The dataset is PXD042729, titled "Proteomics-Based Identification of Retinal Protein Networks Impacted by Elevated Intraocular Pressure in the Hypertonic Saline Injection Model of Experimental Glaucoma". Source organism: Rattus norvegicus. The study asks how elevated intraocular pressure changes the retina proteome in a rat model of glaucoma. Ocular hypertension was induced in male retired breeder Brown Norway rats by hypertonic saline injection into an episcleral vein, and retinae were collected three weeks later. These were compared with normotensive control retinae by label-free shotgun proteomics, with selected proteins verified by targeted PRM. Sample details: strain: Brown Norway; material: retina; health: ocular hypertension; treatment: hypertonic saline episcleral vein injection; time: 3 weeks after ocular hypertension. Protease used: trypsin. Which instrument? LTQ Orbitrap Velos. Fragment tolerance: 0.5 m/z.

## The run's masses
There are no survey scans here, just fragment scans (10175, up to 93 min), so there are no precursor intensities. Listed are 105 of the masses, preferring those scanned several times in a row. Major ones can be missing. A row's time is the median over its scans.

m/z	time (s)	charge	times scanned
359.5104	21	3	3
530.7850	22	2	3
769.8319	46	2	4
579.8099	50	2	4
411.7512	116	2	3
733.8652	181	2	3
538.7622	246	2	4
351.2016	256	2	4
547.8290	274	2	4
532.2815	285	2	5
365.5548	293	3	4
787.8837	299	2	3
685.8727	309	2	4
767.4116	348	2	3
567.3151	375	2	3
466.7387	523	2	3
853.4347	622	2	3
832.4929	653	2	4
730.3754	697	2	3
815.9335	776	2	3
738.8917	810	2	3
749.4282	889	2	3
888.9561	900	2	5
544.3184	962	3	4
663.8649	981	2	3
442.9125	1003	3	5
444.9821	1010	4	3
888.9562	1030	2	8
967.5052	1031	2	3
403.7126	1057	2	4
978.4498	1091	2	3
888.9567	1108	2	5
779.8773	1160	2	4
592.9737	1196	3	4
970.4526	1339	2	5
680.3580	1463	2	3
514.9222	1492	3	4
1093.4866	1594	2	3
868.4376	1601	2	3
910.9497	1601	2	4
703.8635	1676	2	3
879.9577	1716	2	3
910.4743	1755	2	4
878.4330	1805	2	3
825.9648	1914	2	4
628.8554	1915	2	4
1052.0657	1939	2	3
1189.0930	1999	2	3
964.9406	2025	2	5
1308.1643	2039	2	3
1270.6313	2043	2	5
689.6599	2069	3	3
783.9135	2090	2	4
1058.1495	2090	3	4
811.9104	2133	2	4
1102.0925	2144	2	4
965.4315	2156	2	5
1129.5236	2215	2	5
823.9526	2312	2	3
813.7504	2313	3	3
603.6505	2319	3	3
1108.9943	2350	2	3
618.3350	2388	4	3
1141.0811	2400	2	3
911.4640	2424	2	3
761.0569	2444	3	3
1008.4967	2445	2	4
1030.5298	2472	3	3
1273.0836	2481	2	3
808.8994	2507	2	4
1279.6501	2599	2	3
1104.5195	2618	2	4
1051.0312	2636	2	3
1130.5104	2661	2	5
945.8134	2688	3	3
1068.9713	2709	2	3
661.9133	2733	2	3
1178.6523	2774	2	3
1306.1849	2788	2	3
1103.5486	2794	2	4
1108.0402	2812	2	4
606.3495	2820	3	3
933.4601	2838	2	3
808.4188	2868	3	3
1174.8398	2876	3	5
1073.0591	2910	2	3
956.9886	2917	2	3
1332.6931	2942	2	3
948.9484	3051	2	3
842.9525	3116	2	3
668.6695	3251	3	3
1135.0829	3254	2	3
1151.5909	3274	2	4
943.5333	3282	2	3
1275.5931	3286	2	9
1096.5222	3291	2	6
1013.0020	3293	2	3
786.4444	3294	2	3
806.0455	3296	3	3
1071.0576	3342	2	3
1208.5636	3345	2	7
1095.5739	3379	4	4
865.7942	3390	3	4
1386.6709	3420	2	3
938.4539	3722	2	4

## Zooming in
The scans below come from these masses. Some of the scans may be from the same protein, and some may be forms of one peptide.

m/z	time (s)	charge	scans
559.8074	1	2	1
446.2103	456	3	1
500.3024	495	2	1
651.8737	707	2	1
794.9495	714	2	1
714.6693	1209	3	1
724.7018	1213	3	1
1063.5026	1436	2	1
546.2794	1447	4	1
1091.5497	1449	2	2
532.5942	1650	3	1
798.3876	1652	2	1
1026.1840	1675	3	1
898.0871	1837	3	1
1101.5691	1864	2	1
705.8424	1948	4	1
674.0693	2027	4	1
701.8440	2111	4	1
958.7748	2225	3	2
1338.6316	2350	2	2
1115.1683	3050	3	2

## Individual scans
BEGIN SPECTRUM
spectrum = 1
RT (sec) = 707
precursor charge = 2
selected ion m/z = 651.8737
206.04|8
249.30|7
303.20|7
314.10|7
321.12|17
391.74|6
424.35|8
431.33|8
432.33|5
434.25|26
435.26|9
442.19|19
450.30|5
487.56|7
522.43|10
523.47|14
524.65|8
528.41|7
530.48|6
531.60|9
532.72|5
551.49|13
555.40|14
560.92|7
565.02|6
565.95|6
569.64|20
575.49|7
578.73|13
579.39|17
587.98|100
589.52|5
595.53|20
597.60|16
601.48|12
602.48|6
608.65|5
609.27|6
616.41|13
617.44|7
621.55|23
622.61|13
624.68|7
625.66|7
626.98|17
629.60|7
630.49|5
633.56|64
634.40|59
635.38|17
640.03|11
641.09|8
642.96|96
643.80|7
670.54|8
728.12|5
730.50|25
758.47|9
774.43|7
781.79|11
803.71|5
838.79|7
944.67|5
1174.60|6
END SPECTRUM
Best match: (ac)-AGSTTIEAVKRK (prob. 0.99)
Protein: Tropomyosin alpha-3 chain (Tpm3, Q63610)
Matched peaks:
  303.20 y2
  431.33 y3
  530.48 y4
  601.48 y5
  730.50 y6
  944.67 y8
  523.47 y9++
  595.53 y11++
  442.19 b5-H2O
  555.40 b6-H2O
  642.96 p-H2O++
  602.48 y5 M+1

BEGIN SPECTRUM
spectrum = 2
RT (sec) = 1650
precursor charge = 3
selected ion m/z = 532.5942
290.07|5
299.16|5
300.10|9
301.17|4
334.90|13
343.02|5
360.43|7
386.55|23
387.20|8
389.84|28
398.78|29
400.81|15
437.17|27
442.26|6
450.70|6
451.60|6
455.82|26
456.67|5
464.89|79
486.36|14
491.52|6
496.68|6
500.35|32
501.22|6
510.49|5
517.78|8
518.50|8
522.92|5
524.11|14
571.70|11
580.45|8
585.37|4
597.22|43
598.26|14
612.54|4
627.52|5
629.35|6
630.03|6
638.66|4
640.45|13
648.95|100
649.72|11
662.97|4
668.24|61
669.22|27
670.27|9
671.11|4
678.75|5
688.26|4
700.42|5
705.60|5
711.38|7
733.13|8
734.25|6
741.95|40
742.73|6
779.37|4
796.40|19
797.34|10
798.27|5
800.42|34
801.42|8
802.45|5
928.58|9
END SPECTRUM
Best match: LWKDSGIQAC(cam)FDR (prob. 0.99)
Protein: G protein subunit alpha transducin 1 (Gnat1, D3ZSS5)
Matched peaks:
  290.07 y2
  437.17 y3
  597.22 y4
  668.24 y5
  796.40 y6
  398.78 y6++
  648.95 y11++
  741.95 y12++
  300.10 b2
  800.42 b7
  400.81 b7++
  928.58 b8
  464.89 b8++
  500.35 b9++
  580.45 b10++
  711.38 b12++
  389.84 y6-H2O++
  571.70 b10-NH3++ or b10-H2O++
  598.26 y4 M+1
  669.22 y5 M+1
  797.34 y6 M+1
  801.42 b7 M+1

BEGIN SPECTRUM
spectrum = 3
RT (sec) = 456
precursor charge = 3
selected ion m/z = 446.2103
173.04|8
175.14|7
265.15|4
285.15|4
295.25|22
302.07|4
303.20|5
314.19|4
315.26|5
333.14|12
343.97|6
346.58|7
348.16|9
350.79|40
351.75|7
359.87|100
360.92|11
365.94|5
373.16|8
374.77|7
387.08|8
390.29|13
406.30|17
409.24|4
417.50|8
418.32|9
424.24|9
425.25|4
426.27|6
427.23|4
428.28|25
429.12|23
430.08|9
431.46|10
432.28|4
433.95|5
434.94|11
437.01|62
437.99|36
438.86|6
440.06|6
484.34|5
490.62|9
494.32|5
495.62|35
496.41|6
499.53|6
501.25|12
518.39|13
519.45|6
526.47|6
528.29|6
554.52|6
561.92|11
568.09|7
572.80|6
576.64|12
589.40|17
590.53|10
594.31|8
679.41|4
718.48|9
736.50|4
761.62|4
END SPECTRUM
Best match: not identified

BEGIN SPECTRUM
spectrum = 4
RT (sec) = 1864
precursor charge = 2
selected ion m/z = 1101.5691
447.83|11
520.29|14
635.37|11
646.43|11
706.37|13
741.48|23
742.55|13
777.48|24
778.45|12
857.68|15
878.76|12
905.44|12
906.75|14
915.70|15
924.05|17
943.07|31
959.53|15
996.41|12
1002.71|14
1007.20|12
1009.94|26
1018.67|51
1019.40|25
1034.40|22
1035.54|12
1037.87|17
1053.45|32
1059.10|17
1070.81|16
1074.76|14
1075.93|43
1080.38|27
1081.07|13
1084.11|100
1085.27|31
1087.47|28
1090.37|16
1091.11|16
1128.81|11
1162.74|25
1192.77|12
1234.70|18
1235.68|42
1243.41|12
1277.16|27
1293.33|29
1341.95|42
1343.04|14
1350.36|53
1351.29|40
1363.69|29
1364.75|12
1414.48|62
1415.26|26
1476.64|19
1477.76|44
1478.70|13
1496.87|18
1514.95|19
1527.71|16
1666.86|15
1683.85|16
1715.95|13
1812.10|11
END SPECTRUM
Best match: LATALQKLEEAEKAADESER (prob. 0.99)
Protein: Tropomyosin alpha-3 chain (Tpm3, Q63610) (or a close relative)
Matched peaks:
  520.29 y4
  635.37 y5
  706.37 y6
  777.48 y7
  905.44 y8
  1034.40 y9
  1234.70 y11
  1363.69 y12
  1476.64 y13
  1496.87 b14
  1812.10 b17
  1087.47 y10-H2O
  778.45 y7 M+1
  1035.54 y9 M+1
  1364.75 y12 M+1

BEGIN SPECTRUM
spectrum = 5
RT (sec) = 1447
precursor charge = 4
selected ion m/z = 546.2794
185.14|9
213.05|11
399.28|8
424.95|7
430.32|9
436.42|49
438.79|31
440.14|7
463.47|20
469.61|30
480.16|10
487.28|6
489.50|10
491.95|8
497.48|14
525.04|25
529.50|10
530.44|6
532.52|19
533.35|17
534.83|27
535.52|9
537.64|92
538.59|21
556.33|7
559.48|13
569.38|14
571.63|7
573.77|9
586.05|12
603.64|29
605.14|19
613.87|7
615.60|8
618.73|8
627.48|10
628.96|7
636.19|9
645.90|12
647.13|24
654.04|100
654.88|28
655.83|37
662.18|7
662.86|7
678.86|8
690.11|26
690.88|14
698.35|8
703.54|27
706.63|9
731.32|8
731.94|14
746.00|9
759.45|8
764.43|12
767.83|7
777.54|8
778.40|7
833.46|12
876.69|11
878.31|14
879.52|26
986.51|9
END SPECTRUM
Best match: EKGADYLVTEVEN(deam)GGSLGSKK (prob. 0.40) / anything else (prob. 0.60)
Protein: Pyruvate kinase PKM (Pkm, P11980), if the peptide is right
Matched peaks:
  532.52 y5
  424.95 y9++
  654.04 y13++
  436.42 y13+++
  703.54 y14++
  777.54 b7
  438.79 b8++
  489.50 y10++ or b9++
  603.64 y12++ or b11++

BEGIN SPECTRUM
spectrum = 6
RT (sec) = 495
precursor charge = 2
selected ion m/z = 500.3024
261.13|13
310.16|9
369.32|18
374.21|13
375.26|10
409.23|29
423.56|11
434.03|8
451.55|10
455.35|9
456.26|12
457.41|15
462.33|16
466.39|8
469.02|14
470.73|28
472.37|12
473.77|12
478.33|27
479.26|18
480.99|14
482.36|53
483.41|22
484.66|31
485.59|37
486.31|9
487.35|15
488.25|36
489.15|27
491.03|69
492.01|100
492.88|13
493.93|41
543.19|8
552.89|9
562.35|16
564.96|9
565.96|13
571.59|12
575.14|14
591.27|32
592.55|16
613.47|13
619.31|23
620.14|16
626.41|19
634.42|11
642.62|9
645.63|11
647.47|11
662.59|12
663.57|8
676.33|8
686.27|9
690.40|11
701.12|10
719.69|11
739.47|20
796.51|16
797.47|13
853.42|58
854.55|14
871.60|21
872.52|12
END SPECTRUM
Best match: RVIEQLGGK (prob. 0.55) / anything else (prob. 0.45)
Protein: V-type proton ATPase subunit H (Atp6v1h, A0A8I6ACJ2), if the peptide is right
Matched peaks:
  261.13 y3
  374.21 y4
  369.32 b3
  626.41 b5
  739.47 b6
  796.51 b7
  853.42 b8
  491.03 p-H2O++
  854.55 b8 M+1

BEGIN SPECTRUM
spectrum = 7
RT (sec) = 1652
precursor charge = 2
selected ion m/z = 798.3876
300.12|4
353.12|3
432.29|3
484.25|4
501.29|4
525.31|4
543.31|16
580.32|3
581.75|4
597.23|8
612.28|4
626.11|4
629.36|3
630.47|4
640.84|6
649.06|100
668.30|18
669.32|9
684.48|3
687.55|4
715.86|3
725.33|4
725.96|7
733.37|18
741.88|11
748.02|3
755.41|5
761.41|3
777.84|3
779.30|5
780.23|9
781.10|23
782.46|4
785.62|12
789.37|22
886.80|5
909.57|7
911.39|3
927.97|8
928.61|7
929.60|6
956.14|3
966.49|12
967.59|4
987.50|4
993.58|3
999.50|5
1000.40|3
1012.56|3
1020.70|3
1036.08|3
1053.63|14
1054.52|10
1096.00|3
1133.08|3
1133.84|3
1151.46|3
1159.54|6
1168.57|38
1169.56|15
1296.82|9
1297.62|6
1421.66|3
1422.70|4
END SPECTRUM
Same neutral mass as scan 2, at another charge and at about the same time. Recurring here: that scan's b2, b8, y4, y5, y11++ and y12++.
Best match: LWKDSGIQAC(cam)FDR (prob. 0.99)
Protein: G protein subunit alpha transducin 1 (Gnat1, D3ZSS5)
Matched peaks:
  597.23 y4
  668.30 y5
  909.57 y7
  966.49 y8
  1053.63 y9
  1168.57 y10
  1296.82 y11
  649.06 y11++
  741.88 y12++
  300.12 b2
  543.31 b4
  630.47 b5
  687.55 b6
  928.61 b8
  999.50 b9
  1159.54 b10
  1421.66 b12
  779.30 y6-NH3
  1151.46 y10-NH3
  525.31 b4-H2O
  612.28 b5-H2O
  782.46 b7-H2O
  911.39 b8-NH3
  789.37 p-H2O++
  967.59 y8 M+1
  1000.40 b9 M+1
  1054.52 y9 M+1
  1169.56 y10 M+1

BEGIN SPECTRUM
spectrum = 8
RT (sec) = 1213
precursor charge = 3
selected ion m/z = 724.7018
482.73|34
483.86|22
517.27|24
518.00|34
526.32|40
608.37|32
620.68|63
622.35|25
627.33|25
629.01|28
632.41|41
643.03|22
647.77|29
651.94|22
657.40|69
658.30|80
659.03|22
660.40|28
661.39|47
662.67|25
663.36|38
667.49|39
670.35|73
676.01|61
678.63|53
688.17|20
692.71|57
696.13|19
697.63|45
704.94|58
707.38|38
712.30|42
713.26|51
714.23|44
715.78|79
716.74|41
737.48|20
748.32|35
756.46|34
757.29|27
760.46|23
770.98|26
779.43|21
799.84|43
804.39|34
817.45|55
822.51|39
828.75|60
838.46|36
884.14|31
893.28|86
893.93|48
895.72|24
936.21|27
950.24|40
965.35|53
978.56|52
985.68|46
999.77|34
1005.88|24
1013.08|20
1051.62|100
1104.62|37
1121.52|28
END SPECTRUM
Best match: AMGKEDFTKIPHGVSGVQDR (prob. 0.99)
Protein: Dihydropyrimidinase-related protein 5 (Dpysl5, Q9JHU0)
Matched peaks:
  661.39 y6
  760.46 y7
  817.45 y8
  1051.62 y10
  526.32 y10++
  697.63 y13++
  770.98 y14++
  893.28 y16++
  985.68 y18++
  632.41 b6
  779.43 b7
  1121.52 b10
  678.63 b12++
  756.46 b14++
  799.84 b15++
  999.77 b19++
  517.27 y4 or b5
  828.75 y15++ or b16++

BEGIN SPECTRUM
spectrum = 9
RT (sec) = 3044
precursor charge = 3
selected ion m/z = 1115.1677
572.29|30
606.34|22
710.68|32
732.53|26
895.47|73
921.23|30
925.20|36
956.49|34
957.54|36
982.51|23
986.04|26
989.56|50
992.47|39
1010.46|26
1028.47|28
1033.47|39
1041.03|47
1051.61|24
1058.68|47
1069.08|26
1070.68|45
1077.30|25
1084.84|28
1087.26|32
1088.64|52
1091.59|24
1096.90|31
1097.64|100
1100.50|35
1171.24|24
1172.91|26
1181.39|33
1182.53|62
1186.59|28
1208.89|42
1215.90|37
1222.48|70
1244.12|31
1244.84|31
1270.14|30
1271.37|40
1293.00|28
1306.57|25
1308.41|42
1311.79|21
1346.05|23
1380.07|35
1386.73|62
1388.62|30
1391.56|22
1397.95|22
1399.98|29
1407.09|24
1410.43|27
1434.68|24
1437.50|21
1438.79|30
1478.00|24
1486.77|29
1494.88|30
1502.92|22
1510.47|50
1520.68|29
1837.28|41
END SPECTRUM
Best match: DSGIQAC(cam)FDRASEYQLNDSAGYYLSDLER (prob. 0.90)
Protein: G protein subunit alpha transducin 1 (Gnat1, D3ZSS5)
Matched peaks:
  732.53 y6
  895.47 y7
  1058.68 y8
  1186.59 y10
  1388.62 y12
  1502.92 y13
  1097.64 y19++
  1386.73 y23++
  925.20 y23+++
  572.29 b6
  1308.41 b12
  1437.50 b13
  921.23 b16++
  1407.09 b25++
  1520.68 b27++
  1306.57 b23++ or y22++

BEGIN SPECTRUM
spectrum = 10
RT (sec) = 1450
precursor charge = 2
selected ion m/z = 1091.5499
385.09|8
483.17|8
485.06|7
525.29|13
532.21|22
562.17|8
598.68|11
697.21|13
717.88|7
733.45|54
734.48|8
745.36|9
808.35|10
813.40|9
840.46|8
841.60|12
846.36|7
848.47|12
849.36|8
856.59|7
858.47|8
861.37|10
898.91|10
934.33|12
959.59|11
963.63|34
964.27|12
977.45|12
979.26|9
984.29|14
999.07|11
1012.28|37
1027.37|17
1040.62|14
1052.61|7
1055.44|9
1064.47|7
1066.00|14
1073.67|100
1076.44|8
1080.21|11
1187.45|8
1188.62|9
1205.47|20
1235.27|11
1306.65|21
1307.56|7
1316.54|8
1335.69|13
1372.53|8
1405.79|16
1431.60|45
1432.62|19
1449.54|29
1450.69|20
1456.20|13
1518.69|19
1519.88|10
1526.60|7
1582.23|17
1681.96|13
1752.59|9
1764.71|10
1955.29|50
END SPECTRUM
Best match: EKGADYLVTEVEN(deam)GGSLGSKK (prob. 0.99)
Protein: Pyruvate kinase PKM (Pkm, P11980)
Matched peaks:
  532.21 y5
  733.45 y8
  1076.44 y11
  1306.65 y13
  1518.69 y15
  841.60 y16++
  898.91 y17++
  934.33 y18++
  1449.54 b13
  483.17 b5-H2O
  858.47 b8-H2O
  1316.54 b12-H2O
  1431.60 b13-H2O
  848.47 y9 or a8
  977.45 b9 or y10
  1187.45 b11-H2O or y12-H2O
  1205.47 y12 or b11
  734.48 y8 M+1
  1307.56 y13 M+1
  1432.62 b13-H2O M+1
  1450.69 b13 M+1
  1519.88 y15 M+1

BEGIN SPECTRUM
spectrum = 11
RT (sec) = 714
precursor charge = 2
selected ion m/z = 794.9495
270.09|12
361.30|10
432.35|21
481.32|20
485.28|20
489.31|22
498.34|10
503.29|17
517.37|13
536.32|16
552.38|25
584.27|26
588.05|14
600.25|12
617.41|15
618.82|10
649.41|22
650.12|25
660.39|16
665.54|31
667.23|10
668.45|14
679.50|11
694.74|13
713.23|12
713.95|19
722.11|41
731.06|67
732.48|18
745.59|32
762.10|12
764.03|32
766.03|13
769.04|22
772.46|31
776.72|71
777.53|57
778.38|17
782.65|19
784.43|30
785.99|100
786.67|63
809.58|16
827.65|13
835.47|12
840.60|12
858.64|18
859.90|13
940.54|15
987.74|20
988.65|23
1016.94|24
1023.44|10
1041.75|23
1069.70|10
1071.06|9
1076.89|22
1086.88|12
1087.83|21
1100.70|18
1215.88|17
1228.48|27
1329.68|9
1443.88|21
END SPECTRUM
Best match: GSGTAEVELKKGATLK (prob. 0.99)
Protein: Pyruvate kinase PKM (Pkm, P11980)
Matched peaks:
  361.30 y3
  432.35 y4
  489.31 y5
  617.41 y6
  745.59 y7
  858.64 y8
  987.74 y9
  1086.88 y10
  1215.88 y11
  694.74 y13++
  503.29 b6
  731.06 b8
  1100.70 b11
  1228.48 b13
  1329.68 b14
  665.54 b14++
  722.11 b15++
  840.60 y8-H2O
  1069.70 y10-NH3
  485.28 b6-H2O
  584.27 b7-H2O
  713.23 b8-H2O
  785.99 p-H2O++

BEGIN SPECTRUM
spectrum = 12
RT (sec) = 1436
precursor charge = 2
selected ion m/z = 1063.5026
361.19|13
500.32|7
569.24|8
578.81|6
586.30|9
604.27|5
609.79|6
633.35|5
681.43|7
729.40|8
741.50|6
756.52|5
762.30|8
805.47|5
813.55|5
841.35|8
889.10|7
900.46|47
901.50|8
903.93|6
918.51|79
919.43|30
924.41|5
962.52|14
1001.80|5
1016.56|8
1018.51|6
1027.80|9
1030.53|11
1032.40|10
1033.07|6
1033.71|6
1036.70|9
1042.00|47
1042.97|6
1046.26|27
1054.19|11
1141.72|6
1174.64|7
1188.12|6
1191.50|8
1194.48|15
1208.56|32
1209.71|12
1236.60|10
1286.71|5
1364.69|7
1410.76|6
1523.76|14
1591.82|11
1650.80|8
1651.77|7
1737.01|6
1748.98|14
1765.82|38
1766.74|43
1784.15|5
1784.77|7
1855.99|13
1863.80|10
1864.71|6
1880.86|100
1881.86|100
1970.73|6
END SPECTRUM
Best match: AMTTLNIQYGDSARQDDAR (prob. 0.99)
Protein: G protein subunit alpha transducin 1 (Gnat1, D3ZSS5)
Matched peaks:
  361.19 y3
  918.51 y8
  962.52 y17++
  1027.80 y18++
  1036.70 b9
  1208.56 b11
  1650.80 b15
  1765.82 b16
  1880.86 b17
  586.30 y5-H2O
  813.55 y7-H2O
  900.46 y8-H2O
  1236.60 y11-NH3
  1364.69 y12-NH3
  1591.82 y14-NH3
  500.32 b5-H2O
  1018.51 b9-H2O
  1191.50 b11-NH3
  1863.80 b17-NH3
  901.50 y8-H2O M+1
  919.43 y8 M+1
  1209.71 b11 M+1
  1651.77 b15 M+1
  1766.74 b16 M+1
  1864.71 b17-NH3 M+1
  1881.86 b17 M+1

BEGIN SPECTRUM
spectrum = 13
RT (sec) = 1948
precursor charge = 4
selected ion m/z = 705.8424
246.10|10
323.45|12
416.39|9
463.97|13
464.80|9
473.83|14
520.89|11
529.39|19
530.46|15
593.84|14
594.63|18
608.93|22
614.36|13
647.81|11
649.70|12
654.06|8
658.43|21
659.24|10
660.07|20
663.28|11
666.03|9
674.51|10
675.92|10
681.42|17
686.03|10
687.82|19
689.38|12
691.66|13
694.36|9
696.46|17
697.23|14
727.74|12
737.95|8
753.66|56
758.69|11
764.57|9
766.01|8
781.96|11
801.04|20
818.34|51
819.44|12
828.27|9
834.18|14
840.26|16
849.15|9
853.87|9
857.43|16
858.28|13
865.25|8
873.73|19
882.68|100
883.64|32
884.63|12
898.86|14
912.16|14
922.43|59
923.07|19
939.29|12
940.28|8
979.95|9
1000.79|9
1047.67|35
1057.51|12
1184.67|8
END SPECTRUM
Best match: KLMHM(ox)ADTIEEGTMPKEMSDIIQR (prob. 0.50) / KLM(ox)HMADTIEEGTMPKEMSDIIQR (prob. 0.50)
Protein: G protein subunit alpha transducin 1 (Gnat1, D3ZSS5)
Matched peaks under the best match:
  416.39 y3
  529.39 y4
  608.93 y10++
  674.51 y11++
  753.66 y13++
  818.34 y14++
  882.68 y15++
  939.29 y16++
  1057.51 b9
  593.84 b10++
  658.43 b11++
  979.95 b17++

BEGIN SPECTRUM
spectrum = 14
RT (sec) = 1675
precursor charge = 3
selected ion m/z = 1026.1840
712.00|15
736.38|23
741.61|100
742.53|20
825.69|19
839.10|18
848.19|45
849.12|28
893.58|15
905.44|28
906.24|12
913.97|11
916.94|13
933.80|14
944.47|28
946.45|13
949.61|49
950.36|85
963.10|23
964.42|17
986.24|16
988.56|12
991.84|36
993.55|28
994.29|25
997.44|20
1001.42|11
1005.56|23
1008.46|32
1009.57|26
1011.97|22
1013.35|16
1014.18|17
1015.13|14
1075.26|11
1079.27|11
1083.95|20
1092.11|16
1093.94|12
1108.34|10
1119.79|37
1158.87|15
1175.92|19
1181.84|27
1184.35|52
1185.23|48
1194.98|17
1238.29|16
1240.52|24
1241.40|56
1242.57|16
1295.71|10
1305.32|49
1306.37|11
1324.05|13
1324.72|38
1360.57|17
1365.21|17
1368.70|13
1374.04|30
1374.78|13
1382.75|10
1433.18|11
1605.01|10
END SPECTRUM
Best match: VLQQKLEAIEDDSARETESSSASAVTPSK (prob. 0.99)
Protein: Ubiquitin carboxyl-terminal hydrolase (Usp14, Q5U2N2)
Matched peaks:
  848.19 y17++
  905.44 y18++
  963.10 y19++
  1083.95 y21++
  1119.79 y22++
  1184.35 y23++
  1240.52 y24++
  1368.70 y26++
  1433.18 y27++
  1382.75 b12
  1194.98 b22++
  1238.29 b23++
  1374.04 b26++
  893.58 b8-NH3
  1005.56 b9-H2O

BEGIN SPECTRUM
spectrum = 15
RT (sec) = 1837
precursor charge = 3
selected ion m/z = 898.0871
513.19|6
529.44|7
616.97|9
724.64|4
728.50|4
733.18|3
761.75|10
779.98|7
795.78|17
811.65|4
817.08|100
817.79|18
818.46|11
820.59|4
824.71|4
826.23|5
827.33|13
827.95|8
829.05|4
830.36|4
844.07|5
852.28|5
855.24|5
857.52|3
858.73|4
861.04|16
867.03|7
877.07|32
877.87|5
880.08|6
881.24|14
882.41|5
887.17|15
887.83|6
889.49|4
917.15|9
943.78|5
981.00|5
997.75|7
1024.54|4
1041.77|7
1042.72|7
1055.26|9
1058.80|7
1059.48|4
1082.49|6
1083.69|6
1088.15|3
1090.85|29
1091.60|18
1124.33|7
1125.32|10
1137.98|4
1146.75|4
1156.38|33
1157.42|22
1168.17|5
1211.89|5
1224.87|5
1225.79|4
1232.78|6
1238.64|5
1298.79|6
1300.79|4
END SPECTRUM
Best match: LMHMADTIEEGTMPKEM(ox)SDIIQR (prob. 0.90) / LMHMADTIEEGTM(ox)PKEMSDIIQR (prob. 0.05)
Protein: G protein subunit alpha transducin 1 (Gnat1, D3ZSS5)
Matched peaks under the best match:
  529.44 y4
  616.97 y10++
  761.75 y13++
  1055.26 y18++
  1090.85 y19++
  1156.38 y20++
  513.19 b4
  817.08 y21+++ or y14-H2O++

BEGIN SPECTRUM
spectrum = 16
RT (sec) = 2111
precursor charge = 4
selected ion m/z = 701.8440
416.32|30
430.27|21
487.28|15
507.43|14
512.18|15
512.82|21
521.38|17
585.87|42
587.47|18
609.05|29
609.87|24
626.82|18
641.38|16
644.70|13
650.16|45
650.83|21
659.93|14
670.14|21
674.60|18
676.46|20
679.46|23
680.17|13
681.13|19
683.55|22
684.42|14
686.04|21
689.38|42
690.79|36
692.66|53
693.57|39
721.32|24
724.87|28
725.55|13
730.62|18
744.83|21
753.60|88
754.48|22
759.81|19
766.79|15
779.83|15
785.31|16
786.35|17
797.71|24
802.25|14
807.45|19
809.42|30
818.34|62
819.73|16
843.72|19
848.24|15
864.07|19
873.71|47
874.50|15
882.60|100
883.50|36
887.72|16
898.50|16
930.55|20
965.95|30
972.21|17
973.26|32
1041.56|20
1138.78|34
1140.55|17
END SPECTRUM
Best match: KLMHMADTIEEGTMPKEMSDIIQR (prob. 0.99)
Protein: G protein subunit alpha transducin 1 (Gnat1, D3ZSS5)
Matched peaks:
  416.32 y3
  609.05 y10++
  724.87 y12++
  753.60 y13++
  818.34 y14++
  882.60 y15++
  641.38 b5
  1041.56 b9
  521.38 b9++
  585.87 b10++
  650.16 b11++
  843.72 b15++
  972.21 b17++
  1138.78 b20++

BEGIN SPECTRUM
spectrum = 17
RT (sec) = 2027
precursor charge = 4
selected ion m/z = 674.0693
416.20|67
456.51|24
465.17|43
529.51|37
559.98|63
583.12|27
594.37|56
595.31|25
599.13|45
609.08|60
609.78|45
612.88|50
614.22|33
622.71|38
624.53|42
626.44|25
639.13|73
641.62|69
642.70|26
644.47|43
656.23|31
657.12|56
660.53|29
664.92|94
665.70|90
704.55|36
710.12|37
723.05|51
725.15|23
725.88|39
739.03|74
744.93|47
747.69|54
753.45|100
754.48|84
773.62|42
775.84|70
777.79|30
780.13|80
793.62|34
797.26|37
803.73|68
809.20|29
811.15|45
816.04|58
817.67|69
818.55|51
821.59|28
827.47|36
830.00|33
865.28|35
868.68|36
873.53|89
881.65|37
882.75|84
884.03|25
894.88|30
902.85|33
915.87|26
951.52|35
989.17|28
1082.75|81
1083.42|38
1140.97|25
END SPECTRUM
Best match: LMHM(ox)ADTIEEGTMPKEMSDIIQR with an M+1 precursor (prob. 0.50) / LM(ox)HMADTIEEGTMPKEMSDIIQR with an M+1 precursor (prob. 0.50)
Protein: G protein subunit alpha transducin 1 (Gnat1, D3ZSS5)
Matched peaks under the best match:
  416.20 y3
  529.51 y4
  644.47 y5
  725.15 y12++
  753.45 y13++
  882.75 y15++
  594.37 b10++
  622.71 b11++
  739.03 b13++
  915.87 b16++
  626.44 y5-H2O or y16+++
  809.20 y14-H2O++ or y14-NH3++
  1082.75 y19++ or b19++

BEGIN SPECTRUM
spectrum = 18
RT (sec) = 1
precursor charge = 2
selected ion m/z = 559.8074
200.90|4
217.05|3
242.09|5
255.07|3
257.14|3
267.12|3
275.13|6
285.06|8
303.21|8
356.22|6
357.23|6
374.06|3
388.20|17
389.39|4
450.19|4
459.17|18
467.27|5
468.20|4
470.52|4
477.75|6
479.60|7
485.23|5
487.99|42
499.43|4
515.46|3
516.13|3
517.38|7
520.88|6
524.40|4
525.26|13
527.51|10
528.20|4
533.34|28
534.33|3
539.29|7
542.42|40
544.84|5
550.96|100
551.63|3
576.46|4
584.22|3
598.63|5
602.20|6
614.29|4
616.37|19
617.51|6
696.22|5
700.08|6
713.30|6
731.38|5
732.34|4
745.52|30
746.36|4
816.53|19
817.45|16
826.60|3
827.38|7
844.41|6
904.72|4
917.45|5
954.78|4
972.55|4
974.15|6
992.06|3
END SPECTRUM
Compared with scan 11, the neutral mass is about 470.28 Da lighter. Recurring here: scan 11's b8. Shifted by that mass, divided by the ion's charge: that scan's y8 to 388.20 (y3 here), y9 to 517.38 (y4 here), y10 to 616.37 (y5 here), y11 to 745.52 (y6 here), y13++ to 459.17 (y8++ here).
Best match: GSGTAEVELKK (prob. 0.99)
Protein: Pyruvate kinase PKM (Pkm, P11980)
Matched peaks:
  388.20 y3
  517.38 y4
  616.37 y5
  745.52 y6
  816.53 y7
  917.45 y8
  459.17 y8++
  487.99 y9++
  303.21 b4
  374.06 b5
  602.20 b7
  731.38 b8
  844.41 b9
  972.55 b10
  285.06 b4-H2O
  356.22 b5-H2O
  485.23 b6-H2O
  584.22 b7-H2O
  713.30 b8-H2O
  550.96 p-H2O++
  389.39 y3 M+1
  617.51 y5 M+1
  746.36 y6 M+1

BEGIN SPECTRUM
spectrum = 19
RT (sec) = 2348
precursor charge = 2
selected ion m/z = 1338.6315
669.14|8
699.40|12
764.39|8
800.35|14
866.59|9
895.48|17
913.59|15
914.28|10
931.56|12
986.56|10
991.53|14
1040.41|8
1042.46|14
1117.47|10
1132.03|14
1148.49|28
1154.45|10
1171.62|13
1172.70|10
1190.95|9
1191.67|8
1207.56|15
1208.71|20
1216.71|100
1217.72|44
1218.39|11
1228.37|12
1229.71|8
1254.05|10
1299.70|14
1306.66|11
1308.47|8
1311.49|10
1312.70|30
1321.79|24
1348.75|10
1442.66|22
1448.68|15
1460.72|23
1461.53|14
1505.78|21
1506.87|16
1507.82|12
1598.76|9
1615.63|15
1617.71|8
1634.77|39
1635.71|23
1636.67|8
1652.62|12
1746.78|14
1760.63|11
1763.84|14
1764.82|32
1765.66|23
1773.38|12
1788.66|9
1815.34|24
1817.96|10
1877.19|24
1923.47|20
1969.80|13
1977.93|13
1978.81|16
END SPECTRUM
Best match: LMHMADTIEEGTMPKEMSDIIQR (prob. 0.90)
Protein: G protein subunit alpha transducin 1 (Gnat1, D3ZSS5)
Matched peaks:
  991.53 y8
  1216.71 y10
  1448.68 y12
  1505.78 y13
  1634.77 y14
  1763.84 y15
  1877.19 y16
  1977.93 y17
  699.40 b6
  800.35 b7
  913.59 b8
  1042.46 b9
  1171.62 b10
  1460.72 b13
  1617.71 y14-NH3
  1746.78 y15-NH3
  895.48 b8-H2O
  1311.49 b12-H2O
  1442.66 b13-H2O
  1172.70 b10 M+1
  1217.72 y10 M+1
  1461.53 b13 M+1
  1506.87 y13 M+1
  1635.71 y14 M+1
  1978.81 y17 M+1

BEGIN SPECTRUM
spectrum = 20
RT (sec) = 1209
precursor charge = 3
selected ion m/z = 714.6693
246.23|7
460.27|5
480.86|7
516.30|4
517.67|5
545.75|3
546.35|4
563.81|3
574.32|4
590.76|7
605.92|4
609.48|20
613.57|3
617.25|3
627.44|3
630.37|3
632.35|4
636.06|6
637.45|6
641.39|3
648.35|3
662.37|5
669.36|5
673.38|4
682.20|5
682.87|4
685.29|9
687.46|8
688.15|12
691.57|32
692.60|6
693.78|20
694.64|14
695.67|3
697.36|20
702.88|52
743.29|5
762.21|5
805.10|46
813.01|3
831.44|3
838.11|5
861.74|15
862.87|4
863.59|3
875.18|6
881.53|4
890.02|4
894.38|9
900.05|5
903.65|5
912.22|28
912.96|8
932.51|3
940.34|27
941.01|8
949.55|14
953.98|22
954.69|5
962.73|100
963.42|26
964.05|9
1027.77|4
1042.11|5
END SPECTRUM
Best match: AM(ox)TTLNIQYGDSARQDDAR (prob. 0.99)
Protein: G protein subunit alpha transducin 1 (Gnat1, D3ZSS5)
Matched peaks:
  246.23 y2
  831.44 y7
  545.75 y10++
  627.44 y11++
  691.57 y12++
  805.10 y14++
  861.74 y15++
  912.22 y16++
  962.73 y17++
  648.35 b6
  516.30 b5-H2O
  630.37 b6-H2O
  940.34 b17-H2O++ or b17-NH3++

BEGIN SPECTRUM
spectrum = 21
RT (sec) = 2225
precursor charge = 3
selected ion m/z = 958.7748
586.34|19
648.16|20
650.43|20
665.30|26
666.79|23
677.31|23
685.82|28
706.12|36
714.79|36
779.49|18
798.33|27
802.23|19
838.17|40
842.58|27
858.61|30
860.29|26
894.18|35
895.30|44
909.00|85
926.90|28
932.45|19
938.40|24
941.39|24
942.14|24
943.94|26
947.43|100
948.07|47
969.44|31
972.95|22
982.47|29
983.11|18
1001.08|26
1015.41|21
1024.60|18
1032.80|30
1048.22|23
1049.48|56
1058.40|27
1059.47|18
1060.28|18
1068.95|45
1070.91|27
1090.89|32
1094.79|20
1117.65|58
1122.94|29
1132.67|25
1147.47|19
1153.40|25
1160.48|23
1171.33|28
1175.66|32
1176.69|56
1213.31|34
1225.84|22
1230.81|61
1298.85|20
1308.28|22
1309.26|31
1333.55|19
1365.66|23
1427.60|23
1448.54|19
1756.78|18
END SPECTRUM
Best match: KAHLSIC(cam)FPDYDGPNTYDDAGNYIK (prob. 0.99)
Protein: G protein subunit alpha transducin 1 (Gnat1, D3ZSS5)
Matched peaks:
  665.30 y6
  895.30 y8
  1058.40 y9
  685.82 y12++
  1427.60 y13
  714.79 y13++
  1032.80 y18++
  1213.31 y21++
  650.43 b6
  666.79 b11++
  858.61 b15++
  909.00 b16++
  1048.22 b18++
  1308.28 b23++
  1160.48 b21-H2O++ or y20-H2O++
  1059.47 y9 M+1

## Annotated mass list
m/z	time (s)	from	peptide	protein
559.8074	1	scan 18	GSGTAEVELKK	Pkm
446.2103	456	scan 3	unknown	-
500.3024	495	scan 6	RVIEQLGGK (uncertain)	Atp6v1h, if the peptide is right
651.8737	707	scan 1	(ac)-AGSTTIEAVKRK	Tpm3
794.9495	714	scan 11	GSGTAEVELKKGATLK	Pkm
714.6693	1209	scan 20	AM(ox)TTLNIQYGDSARQDDAR	Gnat1
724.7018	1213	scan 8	AMGKEDFTKIPHGVSGVQDR	Dpysl5
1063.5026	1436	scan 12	AMTTLNIQYGDSARQDDAR	Gnat1
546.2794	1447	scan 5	EKGADYLVTEVEN(deam)GGSLGSKK (only a guess)	Pkm, if the peptide is right
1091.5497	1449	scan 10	EKGADYLVTEVEN(deam)GGSLGSKK	Pkm
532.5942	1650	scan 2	LWKDSGIQAC(cam)FDR	Gnat1
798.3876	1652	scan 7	LWKDSGIQAC(cam)FDR	Gnat1
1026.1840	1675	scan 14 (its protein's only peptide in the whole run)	VLQQKLEAIEDDSARETESSSASAVTPSK	Usp14 (rests on one peptide)
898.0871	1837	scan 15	LMHMADTIEEGTMPKEM(ox)SDIIQR (site uncertain)	Gnat1
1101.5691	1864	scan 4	LATALQKLEEAEKAADESER	Tpm3 (or a close relative)
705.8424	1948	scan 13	KLMHM(ox)ADTIEEGTMPKEMSDIIQR (site uncertain)	Gnat1
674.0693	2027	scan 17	LMHM(ox)ADTIEEGTMPKEMSDIIQR with an M+1 precursor (site uncertain)	Gnat1
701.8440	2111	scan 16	KLMHMADTIEEGTMPKEMSDIIQR	Gnat1
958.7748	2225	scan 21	KAHLSIC(cam)FPDYDGPNTYDDAGNYIK	Gnat1
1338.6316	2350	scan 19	LMHMADTIEEGTMPKEMSDIIQR	Gnat1
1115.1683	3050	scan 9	DSGIQAC(cam)FDRASEYQLNDSAGYYLSDLER	Gnat1

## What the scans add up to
- Scans 1 and 4: 2 peptides of Tropomyosin alpha-3 chain (Tpm3, Q63610). These scans cover residues 2-13 and 70-89 of its 248 residues. 1 of the peptides could also come from a close relative.
- Scans 2, 7, 9, 12, 13, 15, 16, 17, 19, 20 and 21: 6 peptides of G protein subunit alpha transducin 1 (Gnat1, D3ZSS5). These scans cover residues 83-157 and 276-300 of its 350 residues.
- Scans 10, 11 and 18: 3 peptides of Pyruvate kinase PKM (Pkm, P11980). These scans cover residues 126-141 and 187-207 of its 531 residues. Scan 5 may belong here too.